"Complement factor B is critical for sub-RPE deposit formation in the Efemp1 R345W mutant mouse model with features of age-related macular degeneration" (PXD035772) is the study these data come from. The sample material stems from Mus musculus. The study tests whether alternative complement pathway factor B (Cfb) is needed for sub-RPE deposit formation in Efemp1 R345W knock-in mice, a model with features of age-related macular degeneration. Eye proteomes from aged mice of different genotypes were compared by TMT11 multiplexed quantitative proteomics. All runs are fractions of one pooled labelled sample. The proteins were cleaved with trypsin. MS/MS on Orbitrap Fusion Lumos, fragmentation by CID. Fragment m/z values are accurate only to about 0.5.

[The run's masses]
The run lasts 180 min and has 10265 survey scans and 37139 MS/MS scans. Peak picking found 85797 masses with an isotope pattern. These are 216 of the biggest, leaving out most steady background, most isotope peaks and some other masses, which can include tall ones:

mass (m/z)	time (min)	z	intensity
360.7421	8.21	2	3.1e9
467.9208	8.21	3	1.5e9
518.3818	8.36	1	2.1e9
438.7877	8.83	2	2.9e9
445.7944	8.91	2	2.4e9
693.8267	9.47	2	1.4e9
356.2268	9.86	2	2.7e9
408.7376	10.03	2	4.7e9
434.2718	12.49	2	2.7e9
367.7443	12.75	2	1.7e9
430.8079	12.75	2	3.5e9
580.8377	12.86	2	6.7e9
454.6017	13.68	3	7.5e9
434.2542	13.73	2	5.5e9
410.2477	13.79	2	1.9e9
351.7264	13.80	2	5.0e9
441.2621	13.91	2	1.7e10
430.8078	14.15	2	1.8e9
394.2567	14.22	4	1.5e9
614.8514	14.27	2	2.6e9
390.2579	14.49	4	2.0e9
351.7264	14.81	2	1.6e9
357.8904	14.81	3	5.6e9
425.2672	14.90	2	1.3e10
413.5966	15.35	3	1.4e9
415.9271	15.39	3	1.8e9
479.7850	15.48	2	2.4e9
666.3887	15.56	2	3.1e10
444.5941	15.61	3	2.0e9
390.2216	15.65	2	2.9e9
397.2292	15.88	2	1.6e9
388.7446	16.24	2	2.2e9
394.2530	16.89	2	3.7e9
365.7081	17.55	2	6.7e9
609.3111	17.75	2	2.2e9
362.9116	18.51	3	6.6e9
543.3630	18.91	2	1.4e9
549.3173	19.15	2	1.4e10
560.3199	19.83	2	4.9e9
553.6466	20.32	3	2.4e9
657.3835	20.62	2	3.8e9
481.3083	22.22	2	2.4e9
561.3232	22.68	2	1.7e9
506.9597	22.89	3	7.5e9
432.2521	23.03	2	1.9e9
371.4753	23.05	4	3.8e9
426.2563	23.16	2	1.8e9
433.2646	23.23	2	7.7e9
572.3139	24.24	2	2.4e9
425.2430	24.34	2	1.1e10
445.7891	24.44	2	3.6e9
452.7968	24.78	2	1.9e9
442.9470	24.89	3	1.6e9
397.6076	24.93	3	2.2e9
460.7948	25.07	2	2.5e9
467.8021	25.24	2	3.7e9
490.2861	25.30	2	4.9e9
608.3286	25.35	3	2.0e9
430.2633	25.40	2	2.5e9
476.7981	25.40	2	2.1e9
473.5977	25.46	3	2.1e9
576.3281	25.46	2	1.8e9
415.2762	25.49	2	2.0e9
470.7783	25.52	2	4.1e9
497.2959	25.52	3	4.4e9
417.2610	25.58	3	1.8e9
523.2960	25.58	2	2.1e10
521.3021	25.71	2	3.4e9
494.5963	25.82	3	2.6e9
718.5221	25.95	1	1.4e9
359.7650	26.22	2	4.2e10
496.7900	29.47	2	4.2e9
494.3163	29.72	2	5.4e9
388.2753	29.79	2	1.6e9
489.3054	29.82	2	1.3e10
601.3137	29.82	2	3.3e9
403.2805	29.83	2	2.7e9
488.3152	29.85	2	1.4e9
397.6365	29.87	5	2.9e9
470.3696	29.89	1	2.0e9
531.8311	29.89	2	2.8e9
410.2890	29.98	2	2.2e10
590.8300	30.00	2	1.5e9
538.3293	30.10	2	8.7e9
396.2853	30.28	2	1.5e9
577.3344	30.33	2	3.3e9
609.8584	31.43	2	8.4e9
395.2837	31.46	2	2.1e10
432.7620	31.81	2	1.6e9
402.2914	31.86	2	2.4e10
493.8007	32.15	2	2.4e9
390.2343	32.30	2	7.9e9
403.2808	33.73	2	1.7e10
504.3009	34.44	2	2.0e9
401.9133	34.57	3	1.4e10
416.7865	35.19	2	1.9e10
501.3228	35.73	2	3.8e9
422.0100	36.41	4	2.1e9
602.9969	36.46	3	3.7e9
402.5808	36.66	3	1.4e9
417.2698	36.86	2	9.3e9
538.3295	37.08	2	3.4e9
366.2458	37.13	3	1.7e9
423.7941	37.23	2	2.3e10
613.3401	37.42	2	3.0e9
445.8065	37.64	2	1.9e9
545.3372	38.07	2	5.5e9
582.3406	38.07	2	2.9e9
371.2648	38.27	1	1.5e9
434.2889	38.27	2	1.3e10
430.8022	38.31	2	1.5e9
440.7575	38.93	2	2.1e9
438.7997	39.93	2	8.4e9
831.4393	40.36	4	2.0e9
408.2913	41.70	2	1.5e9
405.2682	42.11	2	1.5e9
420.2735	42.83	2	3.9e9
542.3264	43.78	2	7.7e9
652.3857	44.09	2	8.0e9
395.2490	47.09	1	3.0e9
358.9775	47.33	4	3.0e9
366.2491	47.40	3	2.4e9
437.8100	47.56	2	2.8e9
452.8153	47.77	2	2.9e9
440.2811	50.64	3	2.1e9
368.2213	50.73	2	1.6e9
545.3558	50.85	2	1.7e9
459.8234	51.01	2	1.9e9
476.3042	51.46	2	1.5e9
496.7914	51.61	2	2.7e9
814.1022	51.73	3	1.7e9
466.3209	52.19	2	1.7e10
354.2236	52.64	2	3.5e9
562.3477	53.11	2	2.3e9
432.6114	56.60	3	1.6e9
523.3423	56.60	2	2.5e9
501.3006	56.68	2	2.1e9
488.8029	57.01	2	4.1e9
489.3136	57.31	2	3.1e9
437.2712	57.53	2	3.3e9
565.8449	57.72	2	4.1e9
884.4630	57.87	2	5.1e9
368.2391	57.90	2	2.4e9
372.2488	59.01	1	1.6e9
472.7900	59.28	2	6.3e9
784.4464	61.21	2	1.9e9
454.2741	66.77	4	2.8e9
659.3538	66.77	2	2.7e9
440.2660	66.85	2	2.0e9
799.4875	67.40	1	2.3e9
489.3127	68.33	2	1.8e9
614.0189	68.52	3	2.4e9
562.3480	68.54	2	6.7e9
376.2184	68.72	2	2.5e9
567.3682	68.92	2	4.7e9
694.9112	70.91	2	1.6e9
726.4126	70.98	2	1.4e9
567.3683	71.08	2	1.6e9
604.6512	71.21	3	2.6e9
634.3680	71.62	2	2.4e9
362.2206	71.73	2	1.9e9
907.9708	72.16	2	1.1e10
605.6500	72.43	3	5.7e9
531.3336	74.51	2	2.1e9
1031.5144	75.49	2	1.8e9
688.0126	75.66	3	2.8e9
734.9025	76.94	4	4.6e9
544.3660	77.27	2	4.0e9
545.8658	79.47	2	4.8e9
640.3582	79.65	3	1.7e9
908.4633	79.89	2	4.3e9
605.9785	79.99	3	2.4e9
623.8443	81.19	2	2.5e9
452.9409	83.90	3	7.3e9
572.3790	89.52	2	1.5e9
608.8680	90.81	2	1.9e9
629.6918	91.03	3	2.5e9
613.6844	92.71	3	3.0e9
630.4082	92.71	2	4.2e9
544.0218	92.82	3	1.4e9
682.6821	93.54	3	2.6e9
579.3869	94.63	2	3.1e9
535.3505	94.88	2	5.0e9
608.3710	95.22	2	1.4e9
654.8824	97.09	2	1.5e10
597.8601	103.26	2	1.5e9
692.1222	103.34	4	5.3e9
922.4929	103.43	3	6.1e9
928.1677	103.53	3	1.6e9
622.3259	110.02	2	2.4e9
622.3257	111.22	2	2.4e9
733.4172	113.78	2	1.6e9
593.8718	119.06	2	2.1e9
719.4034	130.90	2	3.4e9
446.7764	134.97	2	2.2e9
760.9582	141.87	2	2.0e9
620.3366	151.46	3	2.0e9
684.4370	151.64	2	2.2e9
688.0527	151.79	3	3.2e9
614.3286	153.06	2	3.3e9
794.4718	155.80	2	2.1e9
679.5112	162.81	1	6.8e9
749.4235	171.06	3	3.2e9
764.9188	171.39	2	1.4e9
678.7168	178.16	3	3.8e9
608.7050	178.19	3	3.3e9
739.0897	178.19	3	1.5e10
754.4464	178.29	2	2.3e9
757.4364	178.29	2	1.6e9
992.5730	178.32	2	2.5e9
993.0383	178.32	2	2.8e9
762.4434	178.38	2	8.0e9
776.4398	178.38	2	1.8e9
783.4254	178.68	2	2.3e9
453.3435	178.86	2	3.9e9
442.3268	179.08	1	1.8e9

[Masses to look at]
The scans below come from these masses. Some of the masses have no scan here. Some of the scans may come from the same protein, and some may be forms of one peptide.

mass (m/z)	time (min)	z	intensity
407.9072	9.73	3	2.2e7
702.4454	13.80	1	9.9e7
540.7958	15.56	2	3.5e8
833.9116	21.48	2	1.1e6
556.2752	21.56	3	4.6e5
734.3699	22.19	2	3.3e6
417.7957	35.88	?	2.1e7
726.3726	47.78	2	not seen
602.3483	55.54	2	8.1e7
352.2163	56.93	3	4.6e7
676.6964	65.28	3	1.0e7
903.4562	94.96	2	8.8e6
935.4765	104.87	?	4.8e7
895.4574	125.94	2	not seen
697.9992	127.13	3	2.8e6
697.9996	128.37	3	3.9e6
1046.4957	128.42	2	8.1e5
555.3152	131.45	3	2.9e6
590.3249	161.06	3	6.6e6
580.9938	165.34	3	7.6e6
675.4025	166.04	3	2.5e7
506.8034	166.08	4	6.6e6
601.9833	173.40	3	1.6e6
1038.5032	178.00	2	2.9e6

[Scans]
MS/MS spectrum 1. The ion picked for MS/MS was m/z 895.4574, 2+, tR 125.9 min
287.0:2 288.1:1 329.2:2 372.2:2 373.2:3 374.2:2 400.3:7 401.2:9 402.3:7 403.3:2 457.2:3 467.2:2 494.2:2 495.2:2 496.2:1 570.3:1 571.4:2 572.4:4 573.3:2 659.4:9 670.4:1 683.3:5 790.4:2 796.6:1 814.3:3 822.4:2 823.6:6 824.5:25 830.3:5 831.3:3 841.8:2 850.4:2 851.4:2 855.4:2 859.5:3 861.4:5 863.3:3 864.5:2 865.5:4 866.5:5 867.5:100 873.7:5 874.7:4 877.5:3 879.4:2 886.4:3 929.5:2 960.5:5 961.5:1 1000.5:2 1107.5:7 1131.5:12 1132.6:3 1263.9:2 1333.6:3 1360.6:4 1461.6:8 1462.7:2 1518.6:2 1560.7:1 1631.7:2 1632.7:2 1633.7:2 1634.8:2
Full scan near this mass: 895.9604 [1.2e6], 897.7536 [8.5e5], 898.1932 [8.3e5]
Suggested sequence: (+229.16)-VTGGDMAVFPEGQPR
Est. probability: 99%
Annotation: 329.2 (b1) | 400.3 (y3) | 457.2 (y4) | 659.4 (b5) | 683.3 (y6) | 790.4 (b6) | 830.3 (y7) | 831.3 (y7 13C) | 861.4 (b7) | 886.4 (parent-H2O++) | 929.5 (y8) | 960.5 (b8) | 961.5 (b8 13C) | 1000.5 (y9) | 1107.5 (b9) | 1131.5 (y10) | 1132.6 (y10 13C) | 1333.6 (b11) | 1360.6 (y13) | 1461.6 (y14) | 1462.7 (y14 13C)

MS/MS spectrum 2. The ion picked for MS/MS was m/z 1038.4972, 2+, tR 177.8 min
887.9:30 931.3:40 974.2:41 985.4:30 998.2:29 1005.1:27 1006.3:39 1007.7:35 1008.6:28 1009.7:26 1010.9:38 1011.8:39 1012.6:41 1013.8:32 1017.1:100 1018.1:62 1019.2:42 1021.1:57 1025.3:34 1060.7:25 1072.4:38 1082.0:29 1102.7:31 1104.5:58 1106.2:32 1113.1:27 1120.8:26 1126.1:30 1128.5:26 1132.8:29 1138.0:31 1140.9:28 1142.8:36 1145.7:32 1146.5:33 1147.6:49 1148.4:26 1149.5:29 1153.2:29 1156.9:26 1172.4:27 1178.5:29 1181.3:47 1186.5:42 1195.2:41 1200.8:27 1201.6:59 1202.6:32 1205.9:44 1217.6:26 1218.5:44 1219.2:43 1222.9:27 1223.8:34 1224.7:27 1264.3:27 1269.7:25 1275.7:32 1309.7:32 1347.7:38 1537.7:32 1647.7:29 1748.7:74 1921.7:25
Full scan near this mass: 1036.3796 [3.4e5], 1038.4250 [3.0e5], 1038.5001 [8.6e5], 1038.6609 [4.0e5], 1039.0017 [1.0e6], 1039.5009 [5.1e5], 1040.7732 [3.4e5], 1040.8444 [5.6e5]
Suggested sequence: (+229.16)-VTGNEEASQYVESMFR
Est. probability: 90%
Annotation: 931.3 (y7) | 1128.5 (b9-NH3 or y9-H2O) | 1145.7 (b9) | 1146.5 (y9) | 1217.6 (y10)

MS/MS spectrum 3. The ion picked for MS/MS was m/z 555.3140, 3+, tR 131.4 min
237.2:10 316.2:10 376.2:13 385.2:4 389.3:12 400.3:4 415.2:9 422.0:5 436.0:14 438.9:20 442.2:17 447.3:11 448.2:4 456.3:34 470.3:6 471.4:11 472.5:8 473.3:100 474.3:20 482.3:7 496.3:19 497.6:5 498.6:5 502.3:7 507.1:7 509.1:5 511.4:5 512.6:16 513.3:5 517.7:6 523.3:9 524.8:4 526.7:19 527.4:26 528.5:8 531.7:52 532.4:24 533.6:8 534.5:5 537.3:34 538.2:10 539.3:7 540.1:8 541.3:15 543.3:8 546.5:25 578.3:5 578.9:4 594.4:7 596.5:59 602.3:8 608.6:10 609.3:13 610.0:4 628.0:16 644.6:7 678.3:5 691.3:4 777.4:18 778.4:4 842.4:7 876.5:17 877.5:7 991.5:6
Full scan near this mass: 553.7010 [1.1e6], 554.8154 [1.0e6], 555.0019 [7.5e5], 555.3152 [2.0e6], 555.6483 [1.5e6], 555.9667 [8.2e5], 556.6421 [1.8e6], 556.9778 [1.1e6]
Suggested sequence: (+229.16)-FTEAVVDAEPK(+229.16)
Est. probability: 99%
Annotation: 237.2 (y2++) | 376.2 (y1) | 389.3 (b5++) | 438.9 (b6++) | 456.3 (y2-NH3) | 473.3 (y2) | 474.3 (y2 13C) | 496.3 (b7++) | 531.7 (b8++) | 596.5 (b9++) | 602.3 (y3) | 678.3 (b4) | 777.4 (b5) | 778.4 (b5 13C) | 876.5 (b6) | 877.5 (b6 13C) | 991.5 (b7)

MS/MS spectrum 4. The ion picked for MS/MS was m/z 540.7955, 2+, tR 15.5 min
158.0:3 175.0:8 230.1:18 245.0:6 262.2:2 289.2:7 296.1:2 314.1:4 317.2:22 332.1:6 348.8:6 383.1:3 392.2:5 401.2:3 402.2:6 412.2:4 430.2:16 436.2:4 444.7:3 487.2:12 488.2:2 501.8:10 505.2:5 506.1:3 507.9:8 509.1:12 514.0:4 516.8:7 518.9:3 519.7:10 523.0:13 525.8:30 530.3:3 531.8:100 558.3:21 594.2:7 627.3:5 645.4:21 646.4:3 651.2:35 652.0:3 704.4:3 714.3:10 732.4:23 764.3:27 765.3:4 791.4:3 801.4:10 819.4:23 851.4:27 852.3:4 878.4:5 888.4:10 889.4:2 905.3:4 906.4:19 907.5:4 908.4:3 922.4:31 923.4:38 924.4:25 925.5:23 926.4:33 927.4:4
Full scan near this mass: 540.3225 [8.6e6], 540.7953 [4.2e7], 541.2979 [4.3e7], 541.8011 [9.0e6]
Suggested sequence: (+229.16)-SLGASSSSR
Est. probability: 99%
Annotation: 158.0 (y1-NH3) | 175.0 (y1) | 245.0 (y2-NH3) | 289.2 (a1) | 317.2 (b1) | 332.1 (y3-NH3) | 402.2 (a2) | 412.2 (b2-H2O) | 430.2 (b2) | 436.2 (y4) | 487.2 (b3) | 488.2 (b3 13C) | 505.2 (y5-H2O) | 530.3 (a4) | 531.8 (parent-H2O++) | 558.3 (b4) | 594.2 (y6) | 627.3 (b5-H2O) | 645.4 (b5) | 646.4 (b5 13C) | 651.2 (y7) | 652.0 (y7 13C) | 704.4 (a6) | 714.3 (b6-H2O) | 732.4 (b6) | 764.3 (y8) | 765.3 (y8 13C) | 791.4 (a7) | 801.4 (b7-H2O) | 819.4 (b7) | 878.4 (a8) | 888.4 (b8-H2O) | 889.4 (b8-H2O 13C) | 906.4 (b8) | 907.5 (b8 13C)

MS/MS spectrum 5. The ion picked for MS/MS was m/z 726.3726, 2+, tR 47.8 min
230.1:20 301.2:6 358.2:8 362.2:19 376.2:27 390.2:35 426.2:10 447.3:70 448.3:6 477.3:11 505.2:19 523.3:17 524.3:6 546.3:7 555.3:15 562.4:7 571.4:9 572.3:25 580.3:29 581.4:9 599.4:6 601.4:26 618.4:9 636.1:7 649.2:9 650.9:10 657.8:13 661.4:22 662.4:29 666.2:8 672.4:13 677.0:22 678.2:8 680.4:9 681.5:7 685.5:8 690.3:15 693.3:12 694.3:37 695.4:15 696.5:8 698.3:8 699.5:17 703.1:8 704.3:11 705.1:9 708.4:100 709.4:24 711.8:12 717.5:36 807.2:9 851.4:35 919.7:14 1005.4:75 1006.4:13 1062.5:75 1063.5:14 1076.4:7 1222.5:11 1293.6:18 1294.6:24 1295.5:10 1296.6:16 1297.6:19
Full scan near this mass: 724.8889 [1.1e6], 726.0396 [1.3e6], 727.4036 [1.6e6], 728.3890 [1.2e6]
Suggested sequence: (+229.16)-C(+57.02)PSANMDAK(+229.16)
Est. probability: 99%
Annotation: 358.2 (y1-H2O) | 362.2 (a1) | 376.2 (y1) | 390.2 (b1) | 447.3 (y2) | 448.3 (y2 13C) | 546.3 (a3) | 562.4 (y3) | 693.3 (y4) | 717.5 (parent-H2O++) | 1005.4 (b7) | 1006.4 (b7 13C) | 1062.5 (y8) | 1063.5 (y8 13C) | 1076.4 (b8)

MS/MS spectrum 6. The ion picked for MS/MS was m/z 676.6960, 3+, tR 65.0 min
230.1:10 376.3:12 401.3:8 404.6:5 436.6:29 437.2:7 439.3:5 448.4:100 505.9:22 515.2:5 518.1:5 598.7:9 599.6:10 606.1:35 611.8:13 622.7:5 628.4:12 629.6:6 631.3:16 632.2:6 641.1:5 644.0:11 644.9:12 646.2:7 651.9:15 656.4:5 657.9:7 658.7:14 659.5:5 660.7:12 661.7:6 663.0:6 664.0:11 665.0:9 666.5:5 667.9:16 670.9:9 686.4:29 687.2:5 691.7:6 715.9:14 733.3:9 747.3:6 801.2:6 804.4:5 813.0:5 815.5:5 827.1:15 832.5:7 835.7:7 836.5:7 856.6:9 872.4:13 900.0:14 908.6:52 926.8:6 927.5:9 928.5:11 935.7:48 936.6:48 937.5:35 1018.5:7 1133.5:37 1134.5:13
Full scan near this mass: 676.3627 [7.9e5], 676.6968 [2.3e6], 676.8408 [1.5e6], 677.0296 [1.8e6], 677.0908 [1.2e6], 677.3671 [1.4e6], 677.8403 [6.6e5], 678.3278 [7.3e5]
Suggested sequence: (+229.16)-SSNQSVGEDSYLRK(+229.16)
Est. probability: 99%
Annotation: 376.3 (y1) | 448.4 (y5++) | 505.9 (y6++) | 518.1 (b3) | 598.7 (y8++) | 628.4 (b4-H2O or y3-NH3) | 646.2 (b4) | 670.9 (parent-H2O+++) | 733.3 (b5) | 813.0 (y12++) | 815.5 (b6-NH3) | 827.1 (b13++) | 832.5 (b6) | 856.6 (y13++) | 1018.5 (b8) | 1133.5 (b9) | 1134.5 (b9 13C)

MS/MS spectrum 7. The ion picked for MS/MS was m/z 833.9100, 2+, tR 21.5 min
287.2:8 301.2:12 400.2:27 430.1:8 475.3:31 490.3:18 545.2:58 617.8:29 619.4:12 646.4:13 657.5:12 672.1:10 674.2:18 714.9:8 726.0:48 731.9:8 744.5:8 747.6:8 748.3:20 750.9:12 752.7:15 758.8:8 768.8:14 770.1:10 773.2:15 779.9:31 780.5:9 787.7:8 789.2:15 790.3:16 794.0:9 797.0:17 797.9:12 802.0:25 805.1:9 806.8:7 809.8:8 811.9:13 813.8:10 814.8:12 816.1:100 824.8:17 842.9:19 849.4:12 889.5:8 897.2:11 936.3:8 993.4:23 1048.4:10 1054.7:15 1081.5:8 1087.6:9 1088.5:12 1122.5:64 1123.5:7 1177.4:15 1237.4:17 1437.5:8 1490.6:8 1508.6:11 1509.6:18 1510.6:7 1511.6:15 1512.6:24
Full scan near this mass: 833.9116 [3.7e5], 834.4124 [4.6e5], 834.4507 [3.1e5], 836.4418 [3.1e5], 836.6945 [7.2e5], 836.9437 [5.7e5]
Suggested sequence: (+229.16)-AEDEGSTEEGGK(+229.16)
Est. probability: 99%
Annotation: 301.2 (b1) | 430.1 (b2) | 490.3 (y3) | 545.2 (b3) | 619.4 (y4 or y10++) | 674.2 (b4) | 748.3 (y5) | 790.3 (a6) | 824.8 (parent-H2O++) | 849.4 (y6) | 936.3 (y7) | 993.4 (y8) | 1048.4 (b8) | 1122.5 (y9) | 1123.5 (y9 13C) | 1177.4 (b9) | 1237.4 (y10)

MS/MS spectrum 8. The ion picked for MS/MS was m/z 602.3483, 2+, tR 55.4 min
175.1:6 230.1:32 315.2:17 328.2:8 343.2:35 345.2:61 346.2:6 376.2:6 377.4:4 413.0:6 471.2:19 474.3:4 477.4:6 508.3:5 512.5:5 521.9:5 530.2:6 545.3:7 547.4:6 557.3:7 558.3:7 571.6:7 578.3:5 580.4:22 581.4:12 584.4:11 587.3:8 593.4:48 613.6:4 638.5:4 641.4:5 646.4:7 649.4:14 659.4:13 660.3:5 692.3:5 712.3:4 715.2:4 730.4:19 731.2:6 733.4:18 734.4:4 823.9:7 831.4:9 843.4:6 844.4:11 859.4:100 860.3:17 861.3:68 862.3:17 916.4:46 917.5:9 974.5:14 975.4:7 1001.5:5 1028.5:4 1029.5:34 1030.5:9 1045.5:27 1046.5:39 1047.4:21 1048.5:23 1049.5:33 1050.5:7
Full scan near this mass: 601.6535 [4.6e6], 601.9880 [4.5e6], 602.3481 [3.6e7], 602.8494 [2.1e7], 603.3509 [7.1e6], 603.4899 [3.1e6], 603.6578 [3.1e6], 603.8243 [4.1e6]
Suggested sequence: (+229.16)-IQSTAEGIR
Est. probability: 99%
Annotation: 175.1 (y1) | 315.2 (a1) | 328.2 (y3-NH3) | 343.2 (b1) | 345.2 (y3) | 471.2 (b2) | 474.3 (y4) | 530.2 (a3) | 545.3 (y5) | 558.3 (b3) | 593.4 (parent-H2O++) | 641.4 (b4-H2O) | 646.4 (y6) | 659.4 (b4) | 660.3 (b4 13C) | 712.3 (b5-H2O) | 730.4 (b5) | 731.2 (b5 13C) | 733.4 (y7) | 734.4 (y7 13C) | 831.4 (a6) | 843.4 (y8-H2O) | 844.4 (y8-NH3) | 859.4 (b6) | 860.3 (b6 13C) | 861.3 (y8) | 862.3 (y8 13C) | 916.4 (b7) | 917.5 (b7 13C) | 1001.5 (a8) | 1029.5 (b8) | 1030.5 (b8 13C)

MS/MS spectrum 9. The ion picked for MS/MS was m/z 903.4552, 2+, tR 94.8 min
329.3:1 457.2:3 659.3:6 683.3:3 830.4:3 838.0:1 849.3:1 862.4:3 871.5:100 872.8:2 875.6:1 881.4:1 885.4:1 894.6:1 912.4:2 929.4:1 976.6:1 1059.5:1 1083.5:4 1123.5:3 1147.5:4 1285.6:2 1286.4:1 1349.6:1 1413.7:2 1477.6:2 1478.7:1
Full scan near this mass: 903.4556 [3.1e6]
Compared with scan 1, the neutral mass is about 16.00 Da heavier. Recurring here: that scan's b1, b5, y4, y6 and y7. Moved by the same mass: that scan's b9 to 1123.5, b11 to 1349.6, y10 to 1147.5, y14 to 1477.6.
Suggested sequence: (+229.16)-VTGGDM(+15.99)AVFPEGQPR
Est. probability: 90%
Annotation: 329.3 (b1) | 457.2 (y4) | 659.3 (b5) | 683.3 (y6) | 830.4 (y7) | 1123.5 (b9) | 1147.5 (y10) | 1349.6 (b11) | 1477.6 (y14) | 1478.7 (y14 13C)

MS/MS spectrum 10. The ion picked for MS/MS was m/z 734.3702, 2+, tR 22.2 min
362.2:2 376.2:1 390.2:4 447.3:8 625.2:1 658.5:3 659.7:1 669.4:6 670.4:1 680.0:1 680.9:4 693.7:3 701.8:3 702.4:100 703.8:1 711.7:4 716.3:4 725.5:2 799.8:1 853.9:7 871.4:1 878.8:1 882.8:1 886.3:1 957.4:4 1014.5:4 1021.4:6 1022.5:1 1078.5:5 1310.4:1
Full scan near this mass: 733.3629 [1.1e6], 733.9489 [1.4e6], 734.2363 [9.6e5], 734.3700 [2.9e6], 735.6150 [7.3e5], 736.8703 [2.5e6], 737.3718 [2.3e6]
Against scan 5, this peptide measures about 16.00 Da heavier. The peaks in common include scan 5's b1, y1 and y2. Moved by the same mass: scan 5's b7 to 1021.4, y8 to 1078.5.
Suggested sequence: (+229.16)-C(+57.02)PSANM(+15.99)DAK(+229.16)
Est. probability: 90%
Annotation: 362.2 (a1) | 376.2 (y1) | 390.2 (b1) | 447.3 (y2) | 725.5 (parent-H2O++) | 1021.4 (b7) | 1022.5 (b7 13C) | 1078.5 (y8)

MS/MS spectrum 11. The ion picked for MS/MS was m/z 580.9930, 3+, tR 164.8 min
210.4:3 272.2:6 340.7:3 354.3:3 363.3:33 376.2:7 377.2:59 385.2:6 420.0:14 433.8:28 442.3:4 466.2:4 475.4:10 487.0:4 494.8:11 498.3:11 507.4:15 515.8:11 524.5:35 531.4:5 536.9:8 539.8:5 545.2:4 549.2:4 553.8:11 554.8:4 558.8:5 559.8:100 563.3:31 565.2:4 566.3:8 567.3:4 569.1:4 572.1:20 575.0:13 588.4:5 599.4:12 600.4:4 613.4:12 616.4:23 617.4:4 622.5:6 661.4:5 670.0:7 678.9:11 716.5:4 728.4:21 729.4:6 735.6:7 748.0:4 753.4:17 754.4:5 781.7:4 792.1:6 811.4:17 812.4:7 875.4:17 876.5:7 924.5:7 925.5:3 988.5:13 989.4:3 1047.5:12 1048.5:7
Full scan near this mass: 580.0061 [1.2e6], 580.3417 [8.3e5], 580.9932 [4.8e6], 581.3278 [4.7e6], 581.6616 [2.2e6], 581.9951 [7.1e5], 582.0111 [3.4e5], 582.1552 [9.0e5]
Suggested sequence: (+229.16)-W(+3.99)PVHLM(+15.99)ETLLPR
Est. probability: 90%
Annotation: 272.2 (y2) | 377.2 (b4++) | 385.2 (y3) | 433.8 (b5++) | 494.8 (y8++) | 498.3 (y4) | 507.4 (b6++) | 563.3 (y9++) | 572.1 (b7++) | 575.0 (parent-H2O+++) | 588.4 (a3) | 599.4 (y5) | 600.4 (y5 13C) | 616.4 (b3) | 617.4 (b3 13C) | 661.4 (y11++) | 678.9 (b9++) | 728.4 (y6) | 729.4 (y6 13C) | 753.4 (b4) | 754.4 (b4 13C) | 875.4 (y7) | 876.5 (y7 13C) | 988.5 (y8) | 989.4 (y8 13C)

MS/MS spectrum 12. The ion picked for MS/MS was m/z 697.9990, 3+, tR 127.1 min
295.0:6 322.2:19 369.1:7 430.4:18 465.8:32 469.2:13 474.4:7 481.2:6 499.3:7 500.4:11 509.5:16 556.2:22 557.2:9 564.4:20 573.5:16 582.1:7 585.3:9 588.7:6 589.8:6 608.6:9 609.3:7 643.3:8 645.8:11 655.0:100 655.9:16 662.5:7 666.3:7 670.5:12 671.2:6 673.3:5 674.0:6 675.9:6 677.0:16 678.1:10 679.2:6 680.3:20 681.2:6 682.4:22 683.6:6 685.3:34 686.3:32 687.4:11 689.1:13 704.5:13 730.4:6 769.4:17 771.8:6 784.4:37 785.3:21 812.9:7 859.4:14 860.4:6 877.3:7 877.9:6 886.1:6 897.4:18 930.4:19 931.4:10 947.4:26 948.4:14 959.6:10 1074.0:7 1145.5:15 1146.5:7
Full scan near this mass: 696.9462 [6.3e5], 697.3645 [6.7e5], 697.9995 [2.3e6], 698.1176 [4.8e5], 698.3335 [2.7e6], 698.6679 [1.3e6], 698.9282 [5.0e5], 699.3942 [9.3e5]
Suggested sequence: (+229.16)-VTGNEEASQYVESM(+15.99)FR
Est. probability: 99%
Annotation: 322.2 (y2) | 430.4 (b2 or b6++) | 465.8 (b7++) | 469.2 (y3) | 500.4 (b8-H2O++) | 509.5 (b8++) | 556.2 (y4) | 557.2 (y4 13C) | 564.4 (b9-H2O++) | 573.5 (b9++) | 645.8 (b10-H2O++) | 655.0 (b10++) | 685.3 (y5) | 704.5 (b11++) | 730.4 (b5) | 784.4 (y6) | 785.3 (y6 13C) | 859.4 (b6) | 860.4 (b6 13C) | 930.4 (b7 or y7-NH3) | 947.4 (y7) | 948.4 (y7 13C) | 959.6 (b15++) | 1145.5 (b9 or y9-NH3)

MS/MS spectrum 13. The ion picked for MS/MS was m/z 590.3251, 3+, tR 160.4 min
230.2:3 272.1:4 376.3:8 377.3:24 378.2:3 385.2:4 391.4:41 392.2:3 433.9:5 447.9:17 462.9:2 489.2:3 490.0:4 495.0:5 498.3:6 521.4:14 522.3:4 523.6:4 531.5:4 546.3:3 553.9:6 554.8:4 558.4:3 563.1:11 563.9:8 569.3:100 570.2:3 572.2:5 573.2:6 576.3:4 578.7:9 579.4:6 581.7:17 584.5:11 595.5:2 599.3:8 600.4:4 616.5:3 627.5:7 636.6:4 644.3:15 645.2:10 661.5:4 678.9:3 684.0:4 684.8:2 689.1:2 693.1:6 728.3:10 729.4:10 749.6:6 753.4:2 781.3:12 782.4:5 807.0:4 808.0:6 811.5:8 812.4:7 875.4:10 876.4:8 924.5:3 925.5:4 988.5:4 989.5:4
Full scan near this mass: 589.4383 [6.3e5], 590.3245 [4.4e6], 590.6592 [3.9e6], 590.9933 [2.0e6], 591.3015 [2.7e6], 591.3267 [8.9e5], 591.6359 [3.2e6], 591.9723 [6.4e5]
Relative to scan 11, the neutral mass is about 28.00 Da heavier. Shared peaks include scan 11's y2, y3, y4, y5, y6, y7, y8 and y9++. Moved by the same mass, divided by the ion's charge: that scan's b3 to 644.3, b4 to 781.3, b4++ to 391.4, b5++ to 447.9, b6++ to 521.4.
Suggested sequence: (+229.16)-W(+31.99)PVHLM(+15.99)ETLLPR
Est. probability: 90%
Annotation: 272.1 (y2) | 385.2 (y3) | 391.4 (b4++) | 447.9 (b5++) | 498.3 (y4) | 521.4 (b6++) | 563.1 (y9++) | 584.5 (parent-H2O+++) | 599.3 (y5) | 600.4 (y5 13C) | 644.3 (b3) | 728.3 (y6) | 781.3 (b4) | 782.4 (b4 13C) | 875.4 (y7) | 988.5 (y8)

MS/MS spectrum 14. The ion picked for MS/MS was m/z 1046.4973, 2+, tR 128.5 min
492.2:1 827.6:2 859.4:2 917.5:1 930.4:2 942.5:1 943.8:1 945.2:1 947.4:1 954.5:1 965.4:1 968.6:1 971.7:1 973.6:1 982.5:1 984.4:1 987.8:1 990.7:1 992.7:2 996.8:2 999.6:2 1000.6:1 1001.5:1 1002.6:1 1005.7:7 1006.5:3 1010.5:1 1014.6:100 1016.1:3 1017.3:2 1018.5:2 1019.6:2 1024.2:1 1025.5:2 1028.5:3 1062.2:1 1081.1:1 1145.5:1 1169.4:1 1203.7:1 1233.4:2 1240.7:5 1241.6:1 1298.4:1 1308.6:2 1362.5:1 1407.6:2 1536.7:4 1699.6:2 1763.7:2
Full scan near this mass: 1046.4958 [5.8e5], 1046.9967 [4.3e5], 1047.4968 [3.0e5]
Suggested sequence: (+229.16)-VTGNEEASQYVESM(+15.99)FR
Est. probability: 90%
Annotation: 1308.6 (b10) | 1407.6 (b11) | 1536.7 (b12)

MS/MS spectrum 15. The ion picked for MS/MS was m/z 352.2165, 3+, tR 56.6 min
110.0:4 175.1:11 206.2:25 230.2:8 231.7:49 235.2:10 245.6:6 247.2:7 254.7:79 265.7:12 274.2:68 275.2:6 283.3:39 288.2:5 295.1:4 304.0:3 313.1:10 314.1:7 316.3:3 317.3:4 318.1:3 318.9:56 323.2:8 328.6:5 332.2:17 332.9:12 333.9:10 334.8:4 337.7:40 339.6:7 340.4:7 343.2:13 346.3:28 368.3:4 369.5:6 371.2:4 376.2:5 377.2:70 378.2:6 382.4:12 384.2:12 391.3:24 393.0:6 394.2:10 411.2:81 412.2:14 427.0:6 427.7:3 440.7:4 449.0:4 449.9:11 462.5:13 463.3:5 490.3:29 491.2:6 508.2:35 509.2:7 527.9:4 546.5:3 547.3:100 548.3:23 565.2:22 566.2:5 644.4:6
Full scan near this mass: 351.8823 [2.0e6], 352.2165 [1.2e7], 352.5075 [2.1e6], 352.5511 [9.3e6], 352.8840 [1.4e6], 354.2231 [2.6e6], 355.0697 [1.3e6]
Suggested sequence: (+229.16)-FIGPHVR
Est. probability: 99%
Annotation: 110.0 (imm. H) | 175.1 (y1) | 206.2 (y3++) | 254.7 (y4++) | 274.2 (y2) | 283.3 (y5++) | 346.3 (parent-H2O+++) | 377.2 (b1) | 378.2 (b1 13C) | 382.4 (b5-H2O++) | 391.3 (b5++) | 411.2 (y3) | 412.2 (y3 13C) | 440.7 (b6++) | 490.3 (b2) | 508.2 (y4) | 509.2 (y4 13C) | 547.3 (b3) | 548.3 (b3 13C) | 565.2 (y5) | 566.2 (y5 13C) | 644.4 (b4)

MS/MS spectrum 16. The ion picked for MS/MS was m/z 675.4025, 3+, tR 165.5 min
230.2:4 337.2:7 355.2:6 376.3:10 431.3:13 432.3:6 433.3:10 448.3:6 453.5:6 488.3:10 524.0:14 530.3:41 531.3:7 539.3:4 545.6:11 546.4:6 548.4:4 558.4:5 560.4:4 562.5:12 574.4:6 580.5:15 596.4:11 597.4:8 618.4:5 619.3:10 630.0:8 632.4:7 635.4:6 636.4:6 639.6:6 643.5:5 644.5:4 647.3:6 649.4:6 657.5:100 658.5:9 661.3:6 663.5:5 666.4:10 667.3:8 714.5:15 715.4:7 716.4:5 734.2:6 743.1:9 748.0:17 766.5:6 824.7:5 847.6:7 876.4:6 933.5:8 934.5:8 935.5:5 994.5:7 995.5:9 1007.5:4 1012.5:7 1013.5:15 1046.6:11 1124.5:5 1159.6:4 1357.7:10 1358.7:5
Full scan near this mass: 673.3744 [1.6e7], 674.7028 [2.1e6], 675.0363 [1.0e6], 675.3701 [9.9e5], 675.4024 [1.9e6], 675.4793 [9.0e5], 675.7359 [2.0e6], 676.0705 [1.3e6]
Suggested sequence: (+229.16)-TPYLGDVAIVVHPGK(+229.16)
Est. probability: 99%
Annotation: 376.3 (y1) | 433.3 (y2) | 488.3 (b7++) | 524.0 (b8++) | 530.3 (y3) | 531.3 (y3 13C) | 580.5 (b9++) | 630.0 (b10++) | 632.4 (y10++) | 649.4 (y4-H2O) | 748.0 (b12++) | 766.5 (y5) | 876.4 (b6) | 1046.6 (b8) | 1159.6 (b9) | 1357.7 (b11) | 1358.7 (b11 13C)

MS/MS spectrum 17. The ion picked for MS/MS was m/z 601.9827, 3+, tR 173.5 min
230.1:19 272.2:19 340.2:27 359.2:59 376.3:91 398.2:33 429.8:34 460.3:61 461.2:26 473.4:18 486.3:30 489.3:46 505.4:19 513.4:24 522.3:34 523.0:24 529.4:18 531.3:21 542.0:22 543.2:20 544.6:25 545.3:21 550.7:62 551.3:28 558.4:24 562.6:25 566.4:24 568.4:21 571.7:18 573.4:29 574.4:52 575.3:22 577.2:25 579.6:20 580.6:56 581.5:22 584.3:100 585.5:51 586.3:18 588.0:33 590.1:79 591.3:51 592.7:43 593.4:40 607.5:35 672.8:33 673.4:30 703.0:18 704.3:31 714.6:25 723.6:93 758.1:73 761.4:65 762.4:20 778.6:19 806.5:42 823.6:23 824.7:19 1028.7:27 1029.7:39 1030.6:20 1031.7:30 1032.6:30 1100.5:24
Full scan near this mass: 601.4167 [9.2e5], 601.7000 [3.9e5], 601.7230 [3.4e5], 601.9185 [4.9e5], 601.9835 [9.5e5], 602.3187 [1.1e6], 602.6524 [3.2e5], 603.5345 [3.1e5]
Suggested sequence: (+229.16)-ISDDTPLEIMTSPR
Est. probability: 99%
Annotation: 272.2 (y2) | 359.2 (y3) | 460.3 (y4) | 461.2 (y4 13C) | 486.3 (b7++) | 513.4 (y9-H2O++) | 522.3 (y9++) | 542.0 (b8-H2O++) | 545.3 (b3) | 550.7 (b8++) | 591.3 (y5) | 607.5 (b9++) | 672.8 (b10++) | 704.3 (y6) | 723.6 (b11++) | 758.1 (b12-H2O++) | 761.4 (b5) | 762.4 (b5 13C) | 806.5 (b13-H2O++) | 1100.5 (b8)

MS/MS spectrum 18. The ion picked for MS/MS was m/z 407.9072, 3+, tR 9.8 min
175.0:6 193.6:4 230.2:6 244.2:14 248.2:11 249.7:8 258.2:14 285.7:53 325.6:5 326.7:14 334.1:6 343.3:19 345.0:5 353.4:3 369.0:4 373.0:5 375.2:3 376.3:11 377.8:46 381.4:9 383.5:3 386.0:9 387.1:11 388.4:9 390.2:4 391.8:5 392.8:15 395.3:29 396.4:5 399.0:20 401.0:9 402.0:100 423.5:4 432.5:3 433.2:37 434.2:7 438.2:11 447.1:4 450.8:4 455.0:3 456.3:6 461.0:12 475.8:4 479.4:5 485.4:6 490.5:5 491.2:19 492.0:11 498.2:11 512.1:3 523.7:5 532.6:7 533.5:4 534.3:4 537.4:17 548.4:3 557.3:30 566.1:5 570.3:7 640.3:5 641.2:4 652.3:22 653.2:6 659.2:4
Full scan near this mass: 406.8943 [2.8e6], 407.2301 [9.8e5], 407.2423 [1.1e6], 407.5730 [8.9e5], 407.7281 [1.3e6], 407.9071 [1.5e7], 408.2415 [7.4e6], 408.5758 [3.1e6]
Suggested sequence: (+229.16)-AHVDHGK(+229.16)
Est. probability: 98%
Annotation: 285.7 (y3++) | 326.7 (b4++) | 343.3 (y4++) | 376.3 (y1) | 392.8 (y5++) | 395.3 (b5++) | 402.0 (parent-H2O+++) | 433.2 (y2) | 434.2 (y2 13C) | 438.2 (b2) | 537.4 (b3) | 570.3 (y3) | 652.3 (b4) | 653.2 (b4 13C)

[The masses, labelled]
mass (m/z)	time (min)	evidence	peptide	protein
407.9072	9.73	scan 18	(+229.16)-AHVDHGK(+229.16)	Eef2 (or a close relative)
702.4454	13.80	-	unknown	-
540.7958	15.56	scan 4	(+229.16)-SLGASSSSR	Myom1
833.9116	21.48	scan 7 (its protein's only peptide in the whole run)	(+229.16)-AEDEGSTEEGGK(+229.16)	Tceal5 (rests on one peptide)
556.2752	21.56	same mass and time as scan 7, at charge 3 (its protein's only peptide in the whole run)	(+229.16)-AEDEGSTEEGGK(+229.16)	Tceal5 (rests on one peptide)
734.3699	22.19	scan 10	(+229.16)-C(+57.02)PSANM(+15.99)DAK(+229.16)	Sugp2
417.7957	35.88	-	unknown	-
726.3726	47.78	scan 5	(+229.16)-C(+57.02)PSANMDAK(+229.16)	Sugp2
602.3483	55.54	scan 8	(+229.16)-IQSTAEGIR	Myom1
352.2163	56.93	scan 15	(+229.16)-FIGPHVR	Abi3bp
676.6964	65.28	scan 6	(+229.16)-SSNQSVGEDSYLRK(+229.16)	Sugp2
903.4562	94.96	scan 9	(+229.16)-VTGGDM(+15.99)AVFPEGQPR	Papln
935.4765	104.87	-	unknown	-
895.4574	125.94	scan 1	(+229.16)-VTGGDMAVFPEGQPR	Papln
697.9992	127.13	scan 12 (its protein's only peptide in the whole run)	(+229.16)-VTGNEEASQYVESM(+15.99)FR	Guca1b (rests on one peptide)
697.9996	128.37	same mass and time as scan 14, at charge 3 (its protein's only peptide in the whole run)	(+229.16)-VTGNEEASQYVESM(+15.99)FR	Guca1b (rests on one peptide)
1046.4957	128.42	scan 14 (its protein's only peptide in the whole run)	(+229.16)-VTGNEEASQYVESM(+15.99)FR	Guca1b (rests on one peptide)
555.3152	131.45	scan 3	(+229.16)-FTEAVVDAEPK(+229.16)	Abi3bp
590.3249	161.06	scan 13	(+229.16)-W(+31.99)PVHLM(+15.99)ETLLPR	Pygm
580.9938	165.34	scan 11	(+229.16)-W(+3.99)PVHLM(+15.99)ETLLPR	Pygm
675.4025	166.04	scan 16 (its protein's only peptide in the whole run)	(+229.16)-TPYLGDVAIVVHPGK(+229.16)	Dpysl5 (rests on one peptide)
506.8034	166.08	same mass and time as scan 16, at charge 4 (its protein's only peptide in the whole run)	(+229.16)-TPYLGDVAIVVHPGK(+229.16)	Dpysl5 (rests on one peptide)
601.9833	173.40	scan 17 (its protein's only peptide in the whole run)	(+229.16)-ISDDTPLEIMTSPR	Bcas3 (rests on one peptide)
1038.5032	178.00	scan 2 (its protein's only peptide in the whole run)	(+229.16)-VTGNEEASQYVESMFR	Guca1b (rests on one peptide)

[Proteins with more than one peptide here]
- Scans 3 and 15: 2 peptides of ABI family member 3 binding protein (Abi3bp, A0A338P6S8). These scans cover residues 81-91 and 1360-1366 of its 1637 residues.
- Scans 4 and 8: 2 peptides of Myomesin-1 (Myom1, Q62234). These scans cover residues 78-86 and 1450-1458 of its 1667 residues.
- Scans 5, 6 and 10: 2 peptides of SURP and G-patch domain-containing protein 2 (Sugp2, Q8CH09). These scans cover residues 89-102 and 758-766 of its 1067 residues.